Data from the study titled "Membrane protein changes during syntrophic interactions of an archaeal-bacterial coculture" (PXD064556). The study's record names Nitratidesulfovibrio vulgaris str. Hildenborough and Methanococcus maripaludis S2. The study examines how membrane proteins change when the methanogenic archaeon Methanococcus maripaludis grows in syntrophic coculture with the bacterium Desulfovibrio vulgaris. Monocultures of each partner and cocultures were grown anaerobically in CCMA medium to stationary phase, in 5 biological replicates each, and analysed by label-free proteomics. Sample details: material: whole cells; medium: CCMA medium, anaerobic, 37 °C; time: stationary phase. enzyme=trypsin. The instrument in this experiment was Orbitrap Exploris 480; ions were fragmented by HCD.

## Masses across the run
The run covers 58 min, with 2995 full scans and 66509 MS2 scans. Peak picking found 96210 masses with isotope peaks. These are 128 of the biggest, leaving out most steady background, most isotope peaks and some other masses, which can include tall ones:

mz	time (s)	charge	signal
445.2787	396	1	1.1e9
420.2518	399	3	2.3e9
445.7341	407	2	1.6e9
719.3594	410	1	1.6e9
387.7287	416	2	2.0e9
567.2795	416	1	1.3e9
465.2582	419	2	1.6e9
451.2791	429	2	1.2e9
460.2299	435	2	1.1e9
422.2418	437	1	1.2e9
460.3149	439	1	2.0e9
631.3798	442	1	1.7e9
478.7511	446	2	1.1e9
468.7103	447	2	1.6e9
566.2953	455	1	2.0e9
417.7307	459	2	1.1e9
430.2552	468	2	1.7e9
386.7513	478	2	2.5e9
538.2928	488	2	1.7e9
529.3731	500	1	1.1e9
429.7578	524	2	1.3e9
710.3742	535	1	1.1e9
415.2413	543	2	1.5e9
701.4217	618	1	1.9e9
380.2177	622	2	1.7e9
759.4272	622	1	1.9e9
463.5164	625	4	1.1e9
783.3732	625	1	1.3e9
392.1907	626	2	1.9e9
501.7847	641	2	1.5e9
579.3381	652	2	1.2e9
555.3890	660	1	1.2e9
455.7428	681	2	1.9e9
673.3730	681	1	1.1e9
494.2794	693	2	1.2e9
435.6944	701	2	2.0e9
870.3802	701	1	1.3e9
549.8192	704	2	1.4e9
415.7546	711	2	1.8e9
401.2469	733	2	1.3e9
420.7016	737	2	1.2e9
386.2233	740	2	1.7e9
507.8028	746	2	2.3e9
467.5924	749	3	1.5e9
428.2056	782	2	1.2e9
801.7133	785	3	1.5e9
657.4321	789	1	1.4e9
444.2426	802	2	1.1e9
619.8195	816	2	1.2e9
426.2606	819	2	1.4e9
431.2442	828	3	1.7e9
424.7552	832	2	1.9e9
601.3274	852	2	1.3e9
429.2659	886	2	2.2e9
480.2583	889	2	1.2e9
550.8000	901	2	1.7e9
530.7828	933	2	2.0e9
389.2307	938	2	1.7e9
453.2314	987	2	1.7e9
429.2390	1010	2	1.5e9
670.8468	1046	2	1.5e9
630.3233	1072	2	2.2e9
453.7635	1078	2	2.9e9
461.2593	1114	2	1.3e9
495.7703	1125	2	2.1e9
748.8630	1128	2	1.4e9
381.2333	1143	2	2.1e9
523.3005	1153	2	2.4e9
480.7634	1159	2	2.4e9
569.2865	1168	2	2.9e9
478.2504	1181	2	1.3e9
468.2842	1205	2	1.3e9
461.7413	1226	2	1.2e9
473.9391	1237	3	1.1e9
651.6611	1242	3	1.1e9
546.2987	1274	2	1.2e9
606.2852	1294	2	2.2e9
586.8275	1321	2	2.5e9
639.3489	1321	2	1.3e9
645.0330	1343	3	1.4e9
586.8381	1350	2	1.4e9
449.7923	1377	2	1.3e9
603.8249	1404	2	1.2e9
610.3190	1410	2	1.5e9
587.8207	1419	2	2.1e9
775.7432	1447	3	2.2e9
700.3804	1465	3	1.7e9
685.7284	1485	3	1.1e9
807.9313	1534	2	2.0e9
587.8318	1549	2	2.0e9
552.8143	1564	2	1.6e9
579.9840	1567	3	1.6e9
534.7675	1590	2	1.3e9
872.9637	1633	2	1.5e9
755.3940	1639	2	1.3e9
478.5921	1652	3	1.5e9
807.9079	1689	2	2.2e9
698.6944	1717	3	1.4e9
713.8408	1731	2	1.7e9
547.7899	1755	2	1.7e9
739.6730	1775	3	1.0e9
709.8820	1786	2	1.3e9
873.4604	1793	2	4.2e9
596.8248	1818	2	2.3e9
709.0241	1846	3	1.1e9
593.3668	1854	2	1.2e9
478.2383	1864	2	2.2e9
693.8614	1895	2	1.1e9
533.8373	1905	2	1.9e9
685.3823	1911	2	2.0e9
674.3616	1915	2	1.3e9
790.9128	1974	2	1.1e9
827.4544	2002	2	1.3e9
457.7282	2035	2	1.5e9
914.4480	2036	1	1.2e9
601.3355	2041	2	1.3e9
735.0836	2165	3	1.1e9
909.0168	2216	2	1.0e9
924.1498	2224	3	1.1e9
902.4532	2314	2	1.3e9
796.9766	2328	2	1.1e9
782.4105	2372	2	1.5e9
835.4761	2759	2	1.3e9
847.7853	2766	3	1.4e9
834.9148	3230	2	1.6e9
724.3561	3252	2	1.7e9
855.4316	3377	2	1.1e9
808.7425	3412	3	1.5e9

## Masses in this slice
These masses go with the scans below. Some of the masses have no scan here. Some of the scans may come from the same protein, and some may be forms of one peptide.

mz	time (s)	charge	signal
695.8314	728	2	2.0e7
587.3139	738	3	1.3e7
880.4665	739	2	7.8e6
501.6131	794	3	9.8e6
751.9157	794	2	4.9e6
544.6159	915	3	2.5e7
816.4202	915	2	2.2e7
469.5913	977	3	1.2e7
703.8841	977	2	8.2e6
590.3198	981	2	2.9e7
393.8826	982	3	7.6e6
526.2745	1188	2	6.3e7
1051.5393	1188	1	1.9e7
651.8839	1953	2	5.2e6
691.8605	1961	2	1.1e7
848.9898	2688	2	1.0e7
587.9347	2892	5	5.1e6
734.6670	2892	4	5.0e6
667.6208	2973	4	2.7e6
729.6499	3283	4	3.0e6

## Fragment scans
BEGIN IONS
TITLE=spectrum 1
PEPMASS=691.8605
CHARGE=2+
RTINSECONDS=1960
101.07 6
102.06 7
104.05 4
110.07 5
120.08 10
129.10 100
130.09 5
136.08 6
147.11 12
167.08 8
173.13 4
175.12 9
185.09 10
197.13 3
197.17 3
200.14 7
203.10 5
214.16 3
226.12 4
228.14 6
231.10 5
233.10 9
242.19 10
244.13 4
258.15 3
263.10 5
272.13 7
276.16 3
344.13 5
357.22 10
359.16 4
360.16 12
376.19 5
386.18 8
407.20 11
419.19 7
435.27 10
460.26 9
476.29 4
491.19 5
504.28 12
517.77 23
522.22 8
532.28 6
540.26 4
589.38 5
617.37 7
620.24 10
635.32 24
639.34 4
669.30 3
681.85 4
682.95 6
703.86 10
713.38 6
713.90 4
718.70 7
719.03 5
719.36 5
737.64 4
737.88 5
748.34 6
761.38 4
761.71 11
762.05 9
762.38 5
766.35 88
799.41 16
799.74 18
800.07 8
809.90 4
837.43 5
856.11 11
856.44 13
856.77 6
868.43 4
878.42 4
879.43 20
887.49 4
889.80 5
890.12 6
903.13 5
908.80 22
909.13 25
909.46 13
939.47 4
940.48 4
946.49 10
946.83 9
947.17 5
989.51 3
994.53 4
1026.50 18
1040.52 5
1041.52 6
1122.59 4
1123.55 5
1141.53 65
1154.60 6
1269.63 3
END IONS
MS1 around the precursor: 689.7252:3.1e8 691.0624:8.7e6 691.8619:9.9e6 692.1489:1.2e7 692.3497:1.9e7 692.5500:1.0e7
Match: IKDFLPFDMEK
Estimated confidence: very high
Fragment matches:
- imm E, 102.06
- imm M, 104.05
- imm F, 120.08
- y_1-H2O+, 129.10
- y_1-NH3+, 130.09
- y_1+, 147.11
- b_2+, 242.19
- y_2-H2O+, 258.15
- y_2+, 276.16
- b_3+, 357.22
- int PFD, 360.16
- y_3+, 407.20
- a_4+, 476.29
- b_4+, 504.28
- y_4+, 522.22
- a_5+, 589.38
- b_5+, 617.37
- int PFDME, 620.24
- y_10++, 635.32
- y_5+, 669.30
- y_6-H2O+, 748.34
- y_6+, 766.35
- y_7+, 879.43
- y_8+, 1026.50
- y_9+, 1141.53
- y_10+, 1269.63

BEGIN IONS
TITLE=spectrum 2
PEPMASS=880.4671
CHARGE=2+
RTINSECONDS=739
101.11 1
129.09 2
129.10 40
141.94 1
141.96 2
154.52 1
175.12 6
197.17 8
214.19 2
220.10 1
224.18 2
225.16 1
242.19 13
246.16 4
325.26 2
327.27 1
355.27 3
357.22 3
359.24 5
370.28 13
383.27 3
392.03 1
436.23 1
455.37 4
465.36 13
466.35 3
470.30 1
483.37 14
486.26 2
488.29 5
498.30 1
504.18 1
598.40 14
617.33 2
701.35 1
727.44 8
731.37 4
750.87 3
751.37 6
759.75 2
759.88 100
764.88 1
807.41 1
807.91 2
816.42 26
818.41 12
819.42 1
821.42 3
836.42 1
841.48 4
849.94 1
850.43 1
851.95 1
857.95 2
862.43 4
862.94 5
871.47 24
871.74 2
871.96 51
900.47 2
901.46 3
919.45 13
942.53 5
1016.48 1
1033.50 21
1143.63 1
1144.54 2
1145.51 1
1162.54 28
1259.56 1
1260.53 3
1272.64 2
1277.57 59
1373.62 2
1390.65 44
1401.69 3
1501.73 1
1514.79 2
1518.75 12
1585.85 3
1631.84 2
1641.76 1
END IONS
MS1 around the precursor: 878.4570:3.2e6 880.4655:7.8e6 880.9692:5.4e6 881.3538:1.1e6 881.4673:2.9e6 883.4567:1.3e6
Match: KIKIDENTSNEEIAR
Estimated confidence: very high
Fragment matches:
- a_1+, 101.11
- y_1+, 175.12
- a_2+, 214.19
- b_2-H2O+, 224.18
- b_2-NH3+, 225.16
- b_2+, 242.19
- y_2+, 246.16
- int IKI, 355.27
- int KID, 357.22
- y_3+, 359.24
- b_3+, 370.28
- a_4+, 455.37
- b_4-H2O+, 465.36
- int IKID, 470.30
- b_4+, 483.37
- int KIDE, 486.26
- y_4+, 488.29
- b_5+, 598.40
- y_5+, 617.33
- b_12++, 701.35
- b_6+, 727.44
- y_6+, 731.37
- y_13-H2O++, 750.87
- y_13-NH3++, 751.37
- y_13++, 759.88
- y_14-H2O++, 807.41
- y_14-NH3++, 807.91
- y_14++, 816.42
- y_7+, 818.41
- b_7+, 841.48
- parent-H2O++, 871.47
- parent-NH3++, 871.96
- y_8+, 919.45
- b_8+, 942.53
- y_9-NH3+, 1016.48
- y_9+, 1033.50
- y_10-NH3+, 1145.51
- y_10+, 1162.54
- y_11-H2O+, 1259.56
- y_11-NH3+, 1260.53
- y_11+, 1277.57
- y_12-NH3+, 1373.62
- y_12+, 1390.65
- b_12+, 1401.69
- y_13-NH3+, 1501.73
- b_13+, 1514.79
- y_13+, 1518.75
- y_14+, 1631.84

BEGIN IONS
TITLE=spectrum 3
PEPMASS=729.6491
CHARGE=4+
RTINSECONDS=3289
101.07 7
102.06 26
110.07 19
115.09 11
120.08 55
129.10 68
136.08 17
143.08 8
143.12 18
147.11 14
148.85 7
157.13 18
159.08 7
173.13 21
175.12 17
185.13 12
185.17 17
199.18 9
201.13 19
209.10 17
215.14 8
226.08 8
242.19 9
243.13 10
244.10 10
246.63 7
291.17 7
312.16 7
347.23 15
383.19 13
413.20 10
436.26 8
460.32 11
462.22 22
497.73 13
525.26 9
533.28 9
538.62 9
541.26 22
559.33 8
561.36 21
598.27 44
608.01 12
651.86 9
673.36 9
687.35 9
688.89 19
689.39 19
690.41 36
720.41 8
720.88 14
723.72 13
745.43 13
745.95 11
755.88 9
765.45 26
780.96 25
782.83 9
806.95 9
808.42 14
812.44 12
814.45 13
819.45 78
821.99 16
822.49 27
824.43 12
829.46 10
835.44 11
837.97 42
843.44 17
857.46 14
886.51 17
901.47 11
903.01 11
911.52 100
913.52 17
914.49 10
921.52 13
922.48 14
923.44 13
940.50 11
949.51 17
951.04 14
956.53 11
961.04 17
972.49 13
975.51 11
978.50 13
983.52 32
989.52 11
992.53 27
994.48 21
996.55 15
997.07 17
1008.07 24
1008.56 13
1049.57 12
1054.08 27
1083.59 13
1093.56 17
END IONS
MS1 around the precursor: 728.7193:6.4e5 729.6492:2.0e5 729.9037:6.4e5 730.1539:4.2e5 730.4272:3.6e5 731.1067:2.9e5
Match: IKIDENTSNEEIARVLASIEETLSIK
Estimated confidence: very high
Fragment matches:
- imm E, 102.06
- y_1-H2O+, 129.10
- y_1+, 147.11
- b_2+, 242.19
- b_5-H2O++, 291.17
- y_3+, 347.23
- y_4+, 460.32
- b_14+++, 538.62
- y_5+, 561.36
- y_6+, 690.41
- y_14++, 765.45
- b_7+, 814.45
- y_7+, 819.45
- y_15++, 821.99
- y_16++, 886.51
- b_8+, 901.47
- b_17-NH3++, 940.50
- y_17++, 951.04
- b_18-H2O++, 983.52
- b_18++, 992.53
- y_18++, 1008.07
- y_20-NH3++, 1093.56

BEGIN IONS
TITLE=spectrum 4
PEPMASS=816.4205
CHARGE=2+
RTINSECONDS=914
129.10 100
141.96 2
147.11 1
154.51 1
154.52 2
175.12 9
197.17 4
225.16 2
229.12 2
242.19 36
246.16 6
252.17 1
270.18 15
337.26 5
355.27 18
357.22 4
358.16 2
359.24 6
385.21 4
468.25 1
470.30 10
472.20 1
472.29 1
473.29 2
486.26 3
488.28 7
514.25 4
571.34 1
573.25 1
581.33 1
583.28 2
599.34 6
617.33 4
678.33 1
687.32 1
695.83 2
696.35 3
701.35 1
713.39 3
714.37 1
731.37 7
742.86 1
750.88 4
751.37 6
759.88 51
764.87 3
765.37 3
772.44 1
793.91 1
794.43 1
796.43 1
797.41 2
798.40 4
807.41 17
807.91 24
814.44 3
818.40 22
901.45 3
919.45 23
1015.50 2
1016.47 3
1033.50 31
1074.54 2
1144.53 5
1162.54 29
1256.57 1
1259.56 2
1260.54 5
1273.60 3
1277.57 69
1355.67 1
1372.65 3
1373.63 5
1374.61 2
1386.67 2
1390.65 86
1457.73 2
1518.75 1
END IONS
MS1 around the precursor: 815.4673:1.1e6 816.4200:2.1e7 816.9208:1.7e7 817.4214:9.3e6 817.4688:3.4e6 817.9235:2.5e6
Against scan 2, this peptide measures about 128.09 Da lighter. Shared peaks include that scan's y_7+, y_8+, y_9+, y_10+, y_11+, y_12+, y_13+ and y_13++. Shifted by that mass: that scan's b_3+ to 242.19 (b_2+ here), b_4+ to 355.27 (b_3+ here), b_5+ to 470.30 (b_4+ here), b_6+ to 599.34 (b_5+ here), b_7+ to 713.39 (b_6+ here).
Match: IKIDENTSNEEIAR
Estimated confidence: very high
Fragment matches:
- y_1+, 175.12
- b_2-NH3+, 225.16
- int ID, 229.12
- b_2+, 242.19
- y_2+, 246.16
- b_3-H2O+, 337.26
- b_3+, 355.27
- int KID, 357.22
- int IDE, 358.16
- y_3+, 359.24
- b_4+, 470.30
- int IDEN, 472.20
- int KIDE, 486.26
- y_4+, 488.28
- a_5+, 571.34
- y_10-NH3++, 573.25
- b_5-H2O+, 581.33
- b_5+, 599.34
- y_5+, 617.33
- y_12-NH3++, 687.32
- y_12++, 695.83
- b_6+, 713.39
- y_6+, 731.37
- y_13-H2O++, 750.88
- y_13-NH3++, 751.37
- y_13++, 759.88
- b_7-H2O+, 796.43
- b_7-NH3+, 797.41
- parent-H2O++, 807.41
- parent-NH3++, 807.91
- b_7+, 814.44
- y_7+, 818.40
- y_8+, 919.45
- y_9-NH3+, 1016.47
- y_9+, 1033.50
- y_10+, 1162.54
- b_11-NH3+, 1256.57
- y_11-H2O+, 1259.56
- y_11-NH3+, 1260.54
- b_11+, 1273.60
- y_11+, 1277.57
- y_12-H2O+, 1372.65
- y_12-NH3+, 1373.63
- b_12+, 1386.67
- y_12+, 1390.65
- y_13+, 1518.75

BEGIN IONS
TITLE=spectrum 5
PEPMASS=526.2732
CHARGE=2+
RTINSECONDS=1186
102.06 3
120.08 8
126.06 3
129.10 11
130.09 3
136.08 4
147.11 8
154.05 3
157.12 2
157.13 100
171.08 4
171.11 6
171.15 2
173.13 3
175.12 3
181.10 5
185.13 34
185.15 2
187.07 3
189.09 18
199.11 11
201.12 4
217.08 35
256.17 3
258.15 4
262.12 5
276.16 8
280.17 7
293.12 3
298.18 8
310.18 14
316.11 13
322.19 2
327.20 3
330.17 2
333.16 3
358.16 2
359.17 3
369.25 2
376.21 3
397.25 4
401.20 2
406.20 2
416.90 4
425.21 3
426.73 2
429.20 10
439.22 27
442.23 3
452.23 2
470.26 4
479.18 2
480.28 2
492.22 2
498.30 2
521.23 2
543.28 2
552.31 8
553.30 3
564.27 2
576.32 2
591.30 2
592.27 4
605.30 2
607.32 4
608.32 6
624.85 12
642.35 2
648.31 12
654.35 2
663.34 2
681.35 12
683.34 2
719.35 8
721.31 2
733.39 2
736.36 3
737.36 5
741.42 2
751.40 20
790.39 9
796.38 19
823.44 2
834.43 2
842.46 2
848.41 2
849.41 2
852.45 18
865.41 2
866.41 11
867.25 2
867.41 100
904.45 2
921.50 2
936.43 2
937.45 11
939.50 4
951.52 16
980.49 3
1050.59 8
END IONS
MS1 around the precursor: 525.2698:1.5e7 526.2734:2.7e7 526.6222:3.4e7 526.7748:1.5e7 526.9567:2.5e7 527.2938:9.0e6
Match: AIADEIYEK
Estimated confidence: very high
Fragment matches:
- imm E, 102.06
- y_1-H2O+, 129.10
- y_1-NH3+, 130.09
- imm Y, 136.08
- y_1+, 147.11
- a_2+, 157.13
- b_2+, 185.13
- int AD, 187.07
- b_3+, 256.17
- y_2-H2O+, 258.15
- y_2+, 276.16
- int YE, 293.12
- int ADE, 316.11
- int DEI, 358.16
- int EIY, 406.20
- y_7-H2O++, 425.21
- int IADE, 429.20
- y_3+, 439.22
- int DEIY, 521.23
- y_4+, 552.31
- y_5-H2O+, 663.34
- y_5+, 681.35
- y_6+, 796.38
- y_7-H2O+, 849.41
- y_7+, 867.41
- y_8+, 980.49
Probably co-isolated: SEIPTVVTPTKDYK (3+, m/z 526.62): b_2+ 217.08, y_2+ 310.18, b_3+ 330.17, y_4+ 553.30, y_5+ 654.35, y_6+ 751.40, y_7+ 852.45, y_8+ 951.52, y_9+ 1050.59

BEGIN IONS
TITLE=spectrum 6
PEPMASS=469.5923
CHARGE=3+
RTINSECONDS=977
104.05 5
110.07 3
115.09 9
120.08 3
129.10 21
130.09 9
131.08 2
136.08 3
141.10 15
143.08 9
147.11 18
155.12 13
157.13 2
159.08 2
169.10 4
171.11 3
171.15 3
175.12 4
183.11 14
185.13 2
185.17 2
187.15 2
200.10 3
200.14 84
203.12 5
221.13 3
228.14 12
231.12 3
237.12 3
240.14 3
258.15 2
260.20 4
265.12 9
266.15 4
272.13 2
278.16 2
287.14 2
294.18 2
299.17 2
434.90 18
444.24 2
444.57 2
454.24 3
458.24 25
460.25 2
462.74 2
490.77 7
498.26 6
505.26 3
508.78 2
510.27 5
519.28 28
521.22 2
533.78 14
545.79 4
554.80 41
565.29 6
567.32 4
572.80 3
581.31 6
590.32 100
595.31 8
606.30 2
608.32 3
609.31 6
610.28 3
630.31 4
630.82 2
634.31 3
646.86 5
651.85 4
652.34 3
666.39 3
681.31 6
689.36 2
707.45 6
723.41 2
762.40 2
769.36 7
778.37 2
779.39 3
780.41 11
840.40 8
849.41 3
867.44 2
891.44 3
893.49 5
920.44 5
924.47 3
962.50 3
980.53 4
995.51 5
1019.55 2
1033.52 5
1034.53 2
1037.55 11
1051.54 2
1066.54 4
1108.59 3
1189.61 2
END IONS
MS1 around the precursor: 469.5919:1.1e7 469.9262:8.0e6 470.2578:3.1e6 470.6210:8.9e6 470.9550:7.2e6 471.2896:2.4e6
Match: LGQIADEIYEKK
Estimated confidence: high
Fragment matches:
- y_1-H2O+, 129.10
- y_1-NH3+, 130.09
- imm Y, 136.08
- y_1+, 147.11
- b_2+, 171.11
- b_3+, 299.17
- y_7++, 462.74
- y_8++, 498.26
- y_9-H2O++, 545.79
- y_9++, 554.80
- y_4+, 567.32
- y_7+, 924.47
- y_8+, 995.51
- y_9+, 1108.59

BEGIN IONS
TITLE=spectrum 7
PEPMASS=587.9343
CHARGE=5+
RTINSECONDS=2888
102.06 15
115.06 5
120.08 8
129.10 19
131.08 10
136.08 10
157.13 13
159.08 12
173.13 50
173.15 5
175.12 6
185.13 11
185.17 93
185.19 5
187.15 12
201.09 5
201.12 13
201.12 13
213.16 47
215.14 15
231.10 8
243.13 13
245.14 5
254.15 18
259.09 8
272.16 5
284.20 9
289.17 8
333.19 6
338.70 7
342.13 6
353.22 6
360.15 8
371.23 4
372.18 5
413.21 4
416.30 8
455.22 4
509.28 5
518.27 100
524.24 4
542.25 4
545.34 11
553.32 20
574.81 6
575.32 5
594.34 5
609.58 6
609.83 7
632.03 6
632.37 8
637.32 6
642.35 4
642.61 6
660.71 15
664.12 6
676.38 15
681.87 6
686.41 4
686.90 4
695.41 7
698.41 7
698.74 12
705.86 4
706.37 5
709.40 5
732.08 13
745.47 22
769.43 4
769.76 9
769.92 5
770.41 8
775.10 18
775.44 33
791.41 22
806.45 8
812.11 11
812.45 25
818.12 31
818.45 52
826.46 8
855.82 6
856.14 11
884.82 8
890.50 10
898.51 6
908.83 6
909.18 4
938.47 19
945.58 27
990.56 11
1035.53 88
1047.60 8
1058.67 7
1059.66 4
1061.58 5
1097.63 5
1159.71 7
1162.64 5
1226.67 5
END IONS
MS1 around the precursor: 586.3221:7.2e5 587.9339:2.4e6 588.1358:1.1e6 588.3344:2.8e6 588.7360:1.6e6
Match: VLASIEETLSIKIKDFLPFDMEKLR
Estimated confidence: very high
Fragment matches:
- imm E, 102.06
- imm F, 120.08
- int AS-CO, 131.08
- int LA-CO, 157.13
- int AS, 159.08
- int SI-CO, 173.13
- y_1+, 175.12
- int LA, 185.13
- a_2+, 185.17
- int TL-CO, 187.15
- int SI, 201.12
- b_2+, 213.16
- int TL, 215.14
- int ET, 231.10
- int IE, 243.13
- int LAS-H2O, 254.15
- int EE, 259.09
- int LAS, 272.16
- b_3+, 284.20
- y_5++, 338.70
- b_4-H2O+, 353.22
- b_4+, 371.23
- int IEE, 372.18
- y_3+, 416.30
- y_8-H2O++, 509.28
- y_8++, 518.27
- y_4+, 545.34
- y_9++, 574.81
- y_16+++, 660.71
- y_5+, 676.38
- y_17+++, 698.41
- y_17+++ 13C, 698.74
- y_11++, 705.86
- y_18+++, 732.08
- y_12++, 769.92
- y_19+++, 775.10
- y_19+++ 13C, 775.44
- y_6+, 791.41
- y_20+++, 818.12
- y_20+++ 13C, 818.45
- y_13++, 826.46
- y_21+++, 855.82
- y_22+++, 884.82
- y_14++, 890.50
- y_7+, 938.47
- y_16++, 990.56
- y_8+, 1035.53
- y_18++, 1097.63
- y_20++, 1226.67

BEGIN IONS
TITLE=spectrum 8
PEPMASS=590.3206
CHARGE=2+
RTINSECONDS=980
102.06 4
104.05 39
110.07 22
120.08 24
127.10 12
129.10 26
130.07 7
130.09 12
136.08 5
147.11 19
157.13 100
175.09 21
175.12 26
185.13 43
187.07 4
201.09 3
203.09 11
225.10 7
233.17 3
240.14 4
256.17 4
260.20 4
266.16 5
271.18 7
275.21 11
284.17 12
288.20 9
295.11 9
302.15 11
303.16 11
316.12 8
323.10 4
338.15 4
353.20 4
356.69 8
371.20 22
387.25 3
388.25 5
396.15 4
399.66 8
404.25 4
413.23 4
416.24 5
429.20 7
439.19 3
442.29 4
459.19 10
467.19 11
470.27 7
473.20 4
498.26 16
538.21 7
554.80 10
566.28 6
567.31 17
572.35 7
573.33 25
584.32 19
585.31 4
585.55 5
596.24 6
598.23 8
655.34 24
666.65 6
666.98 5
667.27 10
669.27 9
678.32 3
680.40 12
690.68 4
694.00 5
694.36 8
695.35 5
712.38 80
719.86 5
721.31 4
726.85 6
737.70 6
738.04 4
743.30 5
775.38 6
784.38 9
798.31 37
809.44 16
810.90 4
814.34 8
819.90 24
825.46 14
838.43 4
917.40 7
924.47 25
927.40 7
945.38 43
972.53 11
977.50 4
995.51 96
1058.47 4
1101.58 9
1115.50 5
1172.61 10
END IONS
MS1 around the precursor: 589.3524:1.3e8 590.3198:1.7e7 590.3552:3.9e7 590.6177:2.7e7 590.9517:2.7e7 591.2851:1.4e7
Relative to scan 5, this peptide measures about 128.09 Da heavier. The peaks in common include that scan's b_2+, b_3+ and y_1+. Moved by the same mass: that scan's y_2+ to 404.25 (y_3+ here), y_3+ to 567.31 (y_4+ here), y_4+ to 680.40 (y_5+ here), y_5+ to 809.44 (y_6+ here), y_6+ to 924.47 (y_7+ here).
Match: AIADEIYEKK
Estimated confidence: very high
Fragment matches:
- imm E, 102.06
- y_1-H2O+, 129.10
- y_1-NH3+, 130.09
- imm Y, 136.08
- y_1+, 147.11
- a_2+, 157.13
- b_2+, 185.13
- b_3+, 256.17
- y_2+, 275.21
- int ADE, 316.12
- y_3+, 404.25
- int IADE, 429.20
- y_8++, 498.26
- y_9++, 554.80
- y_4+, 567.31
- y_5+, 680.40
- y_6+, 809.44
- y_7+, 924.47
- y_8-H2O+, 977.50
- y_8+, 995.51
Probably co-isolated: MAEEHAEFLGANVSHK (3+, m/z 590.62): b_2+ 203.09, y_2+ 284.17, y_3+ 371.20, y_4+ 470.27, y_5+ 584.32, b_5+ 598.23, b_6+ 669.27, y_7+ 712.38, b_7+ 798.31, y_8+ 825.46, b_8+ 945.38, y_9+ 972.53, b_9+ 1058.47, y_11+ 1172.61

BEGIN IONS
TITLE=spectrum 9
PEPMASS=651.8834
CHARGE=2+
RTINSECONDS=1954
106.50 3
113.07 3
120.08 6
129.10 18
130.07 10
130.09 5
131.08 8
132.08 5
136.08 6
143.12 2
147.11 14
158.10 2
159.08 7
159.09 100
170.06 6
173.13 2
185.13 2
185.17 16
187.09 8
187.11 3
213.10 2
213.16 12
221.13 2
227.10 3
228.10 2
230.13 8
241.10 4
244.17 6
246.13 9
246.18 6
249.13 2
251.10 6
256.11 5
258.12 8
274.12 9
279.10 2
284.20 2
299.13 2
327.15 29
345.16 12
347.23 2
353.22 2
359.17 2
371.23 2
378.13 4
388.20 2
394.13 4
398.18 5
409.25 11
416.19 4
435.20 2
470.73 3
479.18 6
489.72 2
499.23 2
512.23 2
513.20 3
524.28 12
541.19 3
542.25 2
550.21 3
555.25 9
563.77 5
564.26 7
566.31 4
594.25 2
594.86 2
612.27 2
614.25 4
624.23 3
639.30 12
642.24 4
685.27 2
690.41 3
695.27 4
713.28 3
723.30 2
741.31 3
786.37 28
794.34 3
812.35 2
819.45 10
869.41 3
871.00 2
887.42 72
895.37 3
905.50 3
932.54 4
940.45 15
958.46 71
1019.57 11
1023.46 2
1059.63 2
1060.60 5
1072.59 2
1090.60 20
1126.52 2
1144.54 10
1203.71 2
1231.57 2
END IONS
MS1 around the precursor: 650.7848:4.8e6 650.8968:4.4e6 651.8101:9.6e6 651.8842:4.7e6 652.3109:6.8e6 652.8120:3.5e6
Against scan 3, the neutral mass is about 1612.82 Da lighter. The peaks in common include that scan's y_1+, y_3+, y_6+ and y_7+.
Match: VLASIEETLSIK
Estimated confidence: high
Fragment matches:
- y_1-H2O+, 129.10
- y_1-NH3+, 130.09
- y_1+, 147.11
- a_2+, 185.17
- b_2+, 213.16
- b_3+, 284.20
- y_3+, 347.23
- b_4-H2O+, 353.22
- b_4+, 371.23
- y_6+, 690.41
- y_7+, 819.45
- y_8+, 932.54
- y_9+, 1019.57
- y_10-H2O+, 1072.59
- y_10+, 1090.60
Probably co-isolated: ASWATFDDYVK (2+, m/z 651.81): b_2+ 159.08, y_2+ 246.18, b_3+ 345.16, y_3+ 409.25, b_4+ 416.19, y_4+ 524.28, y_5+ 639.30, y_6+ 786.37, y_7+ 887.42, y_8+ 958.46, y_9+ 1144.54, y_10+ 1231.57

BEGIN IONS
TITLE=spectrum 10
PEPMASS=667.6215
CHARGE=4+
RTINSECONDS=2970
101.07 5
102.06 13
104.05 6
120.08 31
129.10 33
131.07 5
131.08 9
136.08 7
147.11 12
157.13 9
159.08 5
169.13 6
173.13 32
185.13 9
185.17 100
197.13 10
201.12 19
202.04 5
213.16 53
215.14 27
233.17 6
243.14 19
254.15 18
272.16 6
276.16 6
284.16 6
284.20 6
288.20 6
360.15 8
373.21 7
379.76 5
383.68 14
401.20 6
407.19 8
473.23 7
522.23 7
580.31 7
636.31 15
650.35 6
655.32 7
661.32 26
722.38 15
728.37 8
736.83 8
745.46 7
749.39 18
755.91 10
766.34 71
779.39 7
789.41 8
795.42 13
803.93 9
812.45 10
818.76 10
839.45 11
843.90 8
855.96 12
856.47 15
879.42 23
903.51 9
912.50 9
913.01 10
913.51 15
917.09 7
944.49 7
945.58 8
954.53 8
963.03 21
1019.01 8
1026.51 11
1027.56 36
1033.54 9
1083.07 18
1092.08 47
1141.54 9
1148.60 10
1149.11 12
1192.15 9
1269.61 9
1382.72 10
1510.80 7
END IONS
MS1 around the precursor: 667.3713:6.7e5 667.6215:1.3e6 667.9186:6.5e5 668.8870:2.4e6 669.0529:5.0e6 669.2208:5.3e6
Match: VLASIEETLSIKIKDFLPFDMEK with an M+1 precursor
Estimated confidence: very high
Fragment matches:
- imm E, 102.06
- imm M, 104.05
- imm F, 120.08
- y_1-H2O+, 129.10
- int AS-CO, 131.08
- y_1+, 147.11
- int LA-CO, 157.13
- int AS, 159.08
- int SI-CO, 173.13
- int LA, 185.13
- a_2+, 185.17
- int TL-H2O, 197.13
- int SI, 201.12
- b_2+, 213.16
- int TL, 215.14
- int IE, 243.14
- int LAS-H2O, 254.15
- int LAS, 272.16
- y_2+, 276.16
- b_3+, 284.20
- int PFD, 360.15
- y_6++, 383.68
- y_3+, 407.19
- y_4+, 522.23
- y_18+++, 728.37
- y_12++, 755.91
- y_6+, 766.34
- y_13-NH3++, 803.93
- y_13++, 812.45
- y_21+++, 818.76
- y_14++, 855.96
- y_22+++, 856.47
- y_7+, 879.42
- y_15-H2O++, 903.51
- y_15++, 912.50
- y_16-NH3++, 954.53
- y_16++, 963.03
- y_17-NH3++, 1019.01
- y_8+, 1026.51
- y_17++, 1027.56
- y_18-H2O++, 1083.07
- y_18++, 1092.08
- y_9+, 1141.54
- y_19++, 1148.60
- y_20++, 1192.15
- y_10+, 1269.61
- y_11+, 1382.72
- y_12+, 1510.80

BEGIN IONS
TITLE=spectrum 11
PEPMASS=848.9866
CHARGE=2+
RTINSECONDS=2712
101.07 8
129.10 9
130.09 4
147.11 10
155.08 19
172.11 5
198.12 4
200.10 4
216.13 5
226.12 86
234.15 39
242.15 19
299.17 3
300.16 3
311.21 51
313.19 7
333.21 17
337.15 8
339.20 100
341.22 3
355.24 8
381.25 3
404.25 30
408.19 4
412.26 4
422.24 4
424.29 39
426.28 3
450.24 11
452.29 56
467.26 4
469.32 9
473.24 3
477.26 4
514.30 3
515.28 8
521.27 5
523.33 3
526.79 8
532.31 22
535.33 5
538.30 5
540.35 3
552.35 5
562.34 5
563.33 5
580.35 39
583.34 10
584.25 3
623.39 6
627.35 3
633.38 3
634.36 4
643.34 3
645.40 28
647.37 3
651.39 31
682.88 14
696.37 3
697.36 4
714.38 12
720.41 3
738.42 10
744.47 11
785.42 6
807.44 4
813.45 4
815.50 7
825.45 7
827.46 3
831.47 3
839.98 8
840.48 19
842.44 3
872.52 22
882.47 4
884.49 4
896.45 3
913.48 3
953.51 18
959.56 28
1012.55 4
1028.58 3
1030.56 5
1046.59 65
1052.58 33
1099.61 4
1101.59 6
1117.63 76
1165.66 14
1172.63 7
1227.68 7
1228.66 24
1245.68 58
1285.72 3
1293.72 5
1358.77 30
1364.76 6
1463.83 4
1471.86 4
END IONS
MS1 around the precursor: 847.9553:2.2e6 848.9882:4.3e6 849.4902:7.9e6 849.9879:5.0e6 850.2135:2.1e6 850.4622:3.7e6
Match: unknown

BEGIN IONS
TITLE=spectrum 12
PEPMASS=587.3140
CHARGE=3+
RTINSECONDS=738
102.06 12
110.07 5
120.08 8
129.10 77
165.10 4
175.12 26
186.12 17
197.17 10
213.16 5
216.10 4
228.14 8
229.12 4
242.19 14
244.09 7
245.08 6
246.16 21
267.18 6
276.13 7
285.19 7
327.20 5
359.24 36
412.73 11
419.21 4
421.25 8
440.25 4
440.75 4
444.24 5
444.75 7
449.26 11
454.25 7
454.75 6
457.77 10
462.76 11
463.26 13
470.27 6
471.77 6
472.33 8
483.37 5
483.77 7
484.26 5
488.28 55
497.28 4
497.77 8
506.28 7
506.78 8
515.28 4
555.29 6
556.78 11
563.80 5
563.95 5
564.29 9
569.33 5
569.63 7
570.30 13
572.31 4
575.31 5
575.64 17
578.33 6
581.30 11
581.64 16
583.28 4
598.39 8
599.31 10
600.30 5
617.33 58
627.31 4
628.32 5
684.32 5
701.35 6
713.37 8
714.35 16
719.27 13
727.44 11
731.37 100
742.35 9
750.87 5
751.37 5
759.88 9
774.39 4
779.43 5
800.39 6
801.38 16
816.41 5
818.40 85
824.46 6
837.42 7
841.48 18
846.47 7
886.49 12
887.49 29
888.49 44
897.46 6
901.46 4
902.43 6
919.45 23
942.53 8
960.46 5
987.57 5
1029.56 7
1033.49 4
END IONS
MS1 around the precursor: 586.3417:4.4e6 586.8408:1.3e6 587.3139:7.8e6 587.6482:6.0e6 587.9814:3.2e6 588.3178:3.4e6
Same neutral mass as scan 2, in a different charge state and at about the same time. The peaks in common include that scan's y_4+, y_5+, y_6+, y_7+, y_8+, y_9+, y_13++ and y_14++.
Match: KIKIDENTSNEEIAR
Estimated confidence: very high
Fragment matches:
- imm E, 102.06
- y_1+, 175.12
- int NT, 216.10
- b_2+, 242.19
- int EN, 244.09
- int DE, 245.08
- y_2+, 246.16
- y_3+, 359.24
- b_7-NH3++, 412.73
- b_7++, 421.25
- b_8-H2O++, 462.76
- b_8-NH3++, 463.26
- y_4-H2O+, 470.27
- b_8++, 471.77
- b_4+, 483.37
- y_4+, 488.28
- b_9-H2O++, 506.28
- b_9-NH3++, 506.78
- b_9++, 515.28
- b_10-NH3++, 563.80
- b_10++, 572.31
- parent-H2O+++, 581.30
- parent-NH3+++, 581.64
- b_5+, 598.39
- y_5-H2O+, 599.31
- y_5-NH3+, 600.30
- y_5+, 617.33
- b_11-NH3++, 628.32
- b_12++, 701.35
- y_6-H2O+, 713.37
- y_6-NH3+, 714.35
- b_6+, 727.44
- y_6+, 731.37
- y_13-H2O++, 750.87
- y_13-NH3++, 751.37
- y_13++, 759.88
- y_7-H2O+, 800.39
- y_7-NH3+, 801.38
- y_14++, 816.41
- y_7+, 818.40
- b_7-NH3+, 824.46
- b_7+, 841.48
- y_8-NH3+, 902.43
- y_8+, 919.45
- b_8+, 942.53
- b_9+, 1029.56
- y_9+, 1033.49

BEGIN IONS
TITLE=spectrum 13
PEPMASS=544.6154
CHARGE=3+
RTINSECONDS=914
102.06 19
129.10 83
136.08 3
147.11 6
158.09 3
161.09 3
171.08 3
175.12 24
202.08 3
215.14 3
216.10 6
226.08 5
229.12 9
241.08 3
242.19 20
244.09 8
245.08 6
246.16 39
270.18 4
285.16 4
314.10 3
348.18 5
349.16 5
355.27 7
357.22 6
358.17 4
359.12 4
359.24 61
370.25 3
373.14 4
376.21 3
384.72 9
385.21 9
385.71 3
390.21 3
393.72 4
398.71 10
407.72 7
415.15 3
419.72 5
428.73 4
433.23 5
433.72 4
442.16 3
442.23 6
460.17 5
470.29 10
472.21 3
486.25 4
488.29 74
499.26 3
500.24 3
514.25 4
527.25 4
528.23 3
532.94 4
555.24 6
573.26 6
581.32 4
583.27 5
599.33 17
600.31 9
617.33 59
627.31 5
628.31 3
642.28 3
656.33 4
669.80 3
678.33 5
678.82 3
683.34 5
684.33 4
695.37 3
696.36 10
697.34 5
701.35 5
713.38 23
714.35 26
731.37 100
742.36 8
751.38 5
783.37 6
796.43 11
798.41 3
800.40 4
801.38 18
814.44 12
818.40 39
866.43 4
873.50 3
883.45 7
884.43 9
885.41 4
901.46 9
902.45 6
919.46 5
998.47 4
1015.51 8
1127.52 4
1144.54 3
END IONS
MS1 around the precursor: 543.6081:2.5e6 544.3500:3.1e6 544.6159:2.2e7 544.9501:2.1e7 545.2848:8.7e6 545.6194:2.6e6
Same neutral mass as scan 4, at another charge and at about the same time. Recurring here: that scan's y_1+, y_2+, y_3+, y_4+, y_5+, y_6+, y_7+ and y_8+.
Match: IKIDENTSNEEIAR
Estimated confidence: high
Competing matches: KIIDENTSNEEIAR - very low
Fragment matches for the leading candidate:
- imm E, 102.06
- y_1-NH3+, 158.09
- y_1+, 175.12
- int SN, 202.08
- int NT, 216.10
- int EN-H2O, 226.08
- int ID, 229.12
- b_2+, 242.19
- int EN, 244.09
- int DE, 245.08
- y_2+, 246.16
- b_3+, 355.27
- int KID, 357.22
- int IDE, 358.17
- int DEN, 359.12
- y_3+, 359.24
- int NEE, 373.14
- b_7-H2O++, 398.71
- b_7++, 407.72
- b_8-H2O++, 442.23
- int DENT, 460.17
- int IDEN, 472.21
- y_4+, 488.29
- b_9-H2O++, 499.26
- y_10-NH3++, 573.26
- y_5+, 617.33
- b_6-NH3+, 696.36
- b_6+, 713.38
- y_6-NH3+, 714.35
- y_6+, 731.37
- b_7-H2O+, 796.43
- y_7-H2O+, 800.40
- y_7-NH3+, 801.38
- b_7+, 814.44
- y_7+, 818.40
- b_8-H2O+, 883.45
- b_8-NH3+, 884.43
- b_8+, 901.46
- y_8+, 919.46
- b_9-NH3+, 998.47
- b_9+, 1015.51
- b_10-NH3+, 1127.52
- b_10+, 1144.54

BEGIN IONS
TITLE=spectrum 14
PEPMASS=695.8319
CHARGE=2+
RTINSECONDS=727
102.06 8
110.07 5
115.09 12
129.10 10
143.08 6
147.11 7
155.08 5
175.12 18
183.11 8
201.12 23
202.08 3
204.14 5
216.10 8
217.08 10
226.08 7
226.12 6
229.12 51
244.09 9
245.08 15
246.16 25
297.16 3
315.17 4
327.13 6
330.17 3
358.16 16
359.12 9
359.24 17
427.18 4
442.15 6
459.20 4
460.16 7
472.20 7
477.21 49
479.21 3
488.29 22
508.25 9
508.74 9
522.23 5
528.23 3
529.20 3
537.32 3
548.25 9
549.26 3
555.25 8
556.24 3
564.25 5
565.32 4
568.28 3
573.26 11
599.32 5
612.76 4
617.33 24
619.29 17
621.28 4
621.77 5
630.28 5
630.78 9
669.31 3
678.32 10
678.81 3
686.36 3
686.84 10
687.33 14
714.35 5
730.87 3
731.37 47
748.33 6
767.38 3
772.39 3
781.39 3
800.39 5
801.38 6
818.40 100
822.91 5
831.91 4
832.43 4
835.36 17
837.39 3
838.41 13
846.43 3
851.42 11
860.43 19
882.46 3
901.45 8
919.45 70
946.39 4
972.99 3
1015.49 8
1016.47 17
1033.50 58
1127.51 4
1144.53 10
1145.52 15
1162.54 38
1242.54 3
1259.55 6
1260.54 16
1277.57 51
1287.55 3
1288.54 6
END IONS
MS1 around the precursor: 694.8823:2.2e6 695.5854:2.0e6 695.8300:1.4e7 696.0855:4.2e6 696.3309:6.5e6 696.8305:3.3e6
Compared with scan 13, the neutral mass is about 241.18 Da lighter. Recurring here: that scan's y_1+, y_2+, y_3+, y_4+, y_5+, y_6+, y_7+ and y_8+. Shifted by that mass: that scan's b_6+ to 472.20 (b_4+ here), b_7+ to 573.26 (b_5+ here).
Match: IDENTSNEEIAR
Estimated confidence: very high
Fragment matches:
- imm E, 102.06
- y_1+, 175.12
- a_2+, 201.12
- int SN, 202.08
- int NT, 216.10
- int DE-CO, 217.08
- int EN-H2O, 226.08
- b_2+, 229.12
- int EN, 244.09
- int DE, 245.08
- y_2+, 246.16
- a_3+, 330.17
- b_3+, 358.16
- int DEN, 359.12
- y_3+, 359.24
- b_4+, 472.20
- y_4+, 488.29
- y_9-H2O++, 508.25
- y_9-NH3++, 508.74
- b_5-H2O+, 555.25
- b_5+, 573.26
- y_5-H2O+, 599.32
- y_5+, 617.33
- y_11-H2O++, 630.28
- y_11-NH3++, 630.78
- y_6-NH3+, 714.35
- y_6+, 731.37
- y_7-H2O+, 800.39
- y_7-NH3+, 801.38
- y_7+, 818.40
- y_8-H2O+, 901.45
- y_8+, 919.45
- y_9-H2O+, 1015.49
- y_9-NH3+, 1016.47
- y_9+, 1033.50
- y_10-H2O+, 1144.53
- y_10-NH3+, 1145.52
- y_10+, 1162.54
- y_11-H2O+, 1259.55
- y_11-NH3+, 1260.54
- y_11+, 1277.57

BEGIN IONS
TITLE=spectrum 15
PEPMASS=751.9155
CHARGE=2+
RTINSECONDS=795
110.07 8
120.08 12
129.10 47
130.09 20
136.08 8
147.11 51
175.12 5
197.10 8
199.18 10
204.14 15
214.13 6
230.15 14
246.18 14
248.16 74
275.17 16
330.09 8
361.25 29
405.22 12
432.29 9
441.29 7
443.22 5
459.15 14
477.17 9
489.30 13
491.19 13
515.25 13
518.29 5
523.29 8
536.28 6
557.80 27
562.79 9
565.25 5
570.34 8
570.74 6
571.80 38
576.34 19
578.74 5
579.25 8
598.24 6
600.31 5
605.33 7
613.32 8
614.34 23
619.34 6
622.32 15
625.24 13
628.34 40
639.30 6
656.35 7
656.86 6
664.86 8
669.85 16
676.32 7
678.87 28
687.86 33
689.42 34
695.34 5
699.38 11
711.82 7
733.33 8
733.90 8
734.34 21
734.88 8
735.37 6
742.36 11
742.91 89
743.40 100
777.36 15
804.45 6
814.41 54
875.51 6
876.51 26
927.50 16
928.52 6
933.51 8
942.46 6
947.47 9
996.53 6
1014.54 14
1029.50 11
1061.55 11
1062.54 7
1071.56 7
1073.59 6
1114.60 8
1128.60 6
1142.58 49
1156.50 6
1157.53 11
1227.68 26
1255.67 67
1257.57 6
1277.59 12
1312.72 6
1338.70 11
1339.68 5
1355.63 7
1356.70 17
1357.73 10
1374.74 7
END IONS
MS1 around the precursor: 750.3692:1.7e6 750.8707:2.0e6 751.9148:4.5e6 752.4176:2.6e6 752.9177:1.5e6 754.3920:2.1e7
Match: GRVKEEDISGALTK
Estimated confidence: very high
Fragment matches:
- y_1-H2O+, 129.10
- y_1-NH3+, 130.09
- y_1+, 147.11
- b_2-NH3+, 197.10
- b_2+, 214.13
- y_2-H2O+, 230.15
- y_2+, 248.16
- y_3+, 361.25
- y_4+, 432.29
- b_4+, 441.29
- y_5+, 489.30
- b_10++, 536.28
- b_11-H2O++, 562.79
- b_5+, 570.34
- b_11++, 571.80
- y_6+, 576.34
- b_12-H2O++, 619.34
- b_12++, 628.34
- b_13-H2O++, 669.85
- b_13++, 678.87
- y_7+, 689.42
- b_6+, 699.38
- parent-H2O++, 742.91
- parent-NH3++, 743.40
- y_8+, 804.45
- b_7+, 814.41
- b_8+, 927.50
- y_9+, 933.51
- b_9-H2O+, 996.53
- b_9+, 1014.54
- y_10+, 1062.54
- b_10+, 1071.56
- a_11+, 1114.60
- b_11+, 1142.58
- a_12+, 1227.68
- b_12+, 1255.67
- b_13-H2O+, 1338.70
- b_13-NH3+, 1339.68
- b_13+, 1356.70

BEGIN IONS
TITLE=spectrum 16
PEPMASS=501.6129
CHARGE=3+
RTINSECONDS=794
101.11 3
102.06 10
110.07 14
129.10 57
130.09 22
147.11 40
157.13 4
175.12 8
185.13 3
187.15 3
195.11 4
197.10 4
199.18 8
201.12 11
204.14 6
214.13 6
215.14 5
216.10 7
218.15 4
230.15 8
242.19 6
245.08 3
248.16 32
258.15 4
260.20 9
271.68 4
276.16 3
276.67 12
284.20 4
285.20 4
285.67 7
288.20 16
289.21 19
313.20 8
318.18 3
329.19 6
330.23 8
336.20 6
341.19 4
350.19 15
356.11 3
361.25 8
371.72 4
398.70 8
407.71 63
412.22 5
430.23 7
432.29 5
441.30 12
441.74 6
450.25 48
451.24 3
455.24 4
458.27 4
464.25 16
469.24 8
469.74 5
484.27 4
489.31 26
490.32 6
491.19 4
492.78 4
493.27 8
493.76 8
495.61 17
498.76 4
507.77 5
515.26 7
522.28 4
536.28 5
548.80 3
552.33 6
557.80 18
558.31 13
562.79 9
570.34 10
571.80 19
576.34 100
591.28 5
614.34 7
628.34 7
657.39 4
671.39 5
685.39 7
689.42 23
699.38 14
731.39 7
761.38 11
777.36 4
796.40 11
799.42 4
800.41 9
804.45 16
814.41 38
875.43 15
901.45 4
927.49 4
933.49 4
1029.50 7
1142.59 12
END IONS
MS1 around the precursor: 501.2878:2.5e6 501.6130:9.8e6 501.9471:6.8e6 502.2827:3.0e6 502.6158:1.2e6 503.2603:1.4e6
Same neutral mass as scan 15, in a different charge state and at about the same time. The peaks in common include that scan's y_2+, y_3+, y_4+, y_5+, y_6+, y_7+, y_8+ and y_9+.
Match: GRVKEEDISGALTK
Estimated confidence: very high
Fragment matches:
- imm K, 101.11
- imm E, 102.06
- y_1-H2O+, 129.10
- y_1-NH3+, 130.09
- y_1+, 147.11
- int AL-CO, 157.13
- int AL, 185.13
- int LT-CO, 187.15
- b_2-NH3+, 197.10
- int IS, 201.12
- b_2+, 214.13
- int LT, 215.14
- int SGA, 216.10
- y_2-H2O+, 230.15
- int ED, 245.08
- y_2+, 248.16
- int KE, 258.15
- b_5-H2O++, 276.67
- a_3+, 285.20
- b_5++, 285.67
- b_3+, 313.20
- int ISGA, 329.19
- b_6-H2O++, 341.19
- b_6++, 350.19
- y_3+, 361.25
- b_7-H2O++, 398.70
- b_7++, 407.71
- y_4+, 432.29
- b_8++, 464.25
- y_5+, 489.31
- parent-H2O+++, 495.61
- b_9-H2O++, 498.76
- b_9++, 507.77
- b_10++, 536.28
- b_5-H2O+, 552.33
- b_11-H2O++, 562.79
- b_5+, 570.34
- b_11++, 571.80
- y_6+, 576.34
- b_12++, 628.34
- y_7+, 689.42
- b_6+, 699.38
- b_7-H2O+, 796.40
- y_8+, 804.45
- b_7+, 814.41
- b_8+, 927.49
- y_9+, 933.49
- b_11+, 1142.59

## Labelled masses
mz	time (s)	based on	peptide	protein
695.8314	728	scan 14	IDENTSNEEIAR	Conserved hypothetical archaeal protein (Q6M158)
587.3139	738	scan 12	KIKIDENTSNEEIAR	Conserved hypothetical archaeal protein (Q6M158)
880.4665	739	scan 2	KIKIDENTSNEEIAR	Conserved hypothetical archaeal protein (Q6M158)
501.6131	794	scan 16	GRVKEEDISGALTK	Conserved hypothetical archaeal protein (Q6M158)
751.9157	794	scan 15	GRVKEEDISGALTK	Conserved hypothetical archaeal protein (Q6M158)
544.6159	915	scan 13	IKIDENTSNEEIAR	Conserved hypothetical archaeal protein (Q6M158)
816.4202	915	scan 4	IKIDENTSNEEIAR	Conserved hypothetical archaeal protein (Q6M158)
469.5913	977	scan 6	LGQIADEIYEKK	a variant or close relative of Conserved hypothetical archaeal protein (Q6M158)
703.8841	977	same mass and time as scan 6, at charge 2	LGQIADEIYEKK	a variant or close relative of Conserved hypothetical archaeal protein (Q6M158)
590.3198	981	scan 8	AIADEIYEKK	Conserved hypothetical archaeal protein (Q6M158)
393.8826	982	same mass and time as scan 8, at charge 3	AIADEIYEKK	Conserved hypothetical archaeal protein (Q6M158)
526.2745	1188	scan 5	AIADEIYEK	Conserved hypothetical archaeal protein (Q6M158)
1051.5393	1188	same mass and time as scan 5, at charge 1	AIADEIYEK	Conserved hypothetical archaeal protein (Q6M158)
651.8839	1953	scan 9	VLASIEETLSIK	Conserved hypothetical archaeal protein (Q6M158)
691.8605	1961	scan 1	IKDFLPFDMEK	Conserved hypothetical archaeal protein (Q6M158)
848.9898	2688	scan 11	unassigned	-
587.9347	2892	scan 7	VLASIEETLSIKIKDFLPFDMEKLR	Conserved hypothetical archaeal protein (Q6M158)
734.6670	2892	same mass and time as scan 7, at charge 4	VLASIEETLSIKIKDFLPFDMEKLR	Conserved hypothetical archaeal protein (Q6M158)
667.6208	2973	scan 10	VLASIEETLSIKIKDFLPFDMEK with an M+1 precursor	Conserved hypothetical archaeal protein (Q6M158)
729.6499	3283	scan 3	IKIDENTSNEEIARVLASIEETLSIK	Conserved hypothetical archaeal protein (Q6M158)

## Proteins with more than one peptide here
- Scans 1, 2, 3, 4, 5, 6, 7, 8, 9, 10, 12, 13, 14, 15 and 16: 12 peptides of Conserved hypothetical archaeal protein (MMP0059, Q6M158, Methanococcus maripaludis) or of its close relatives.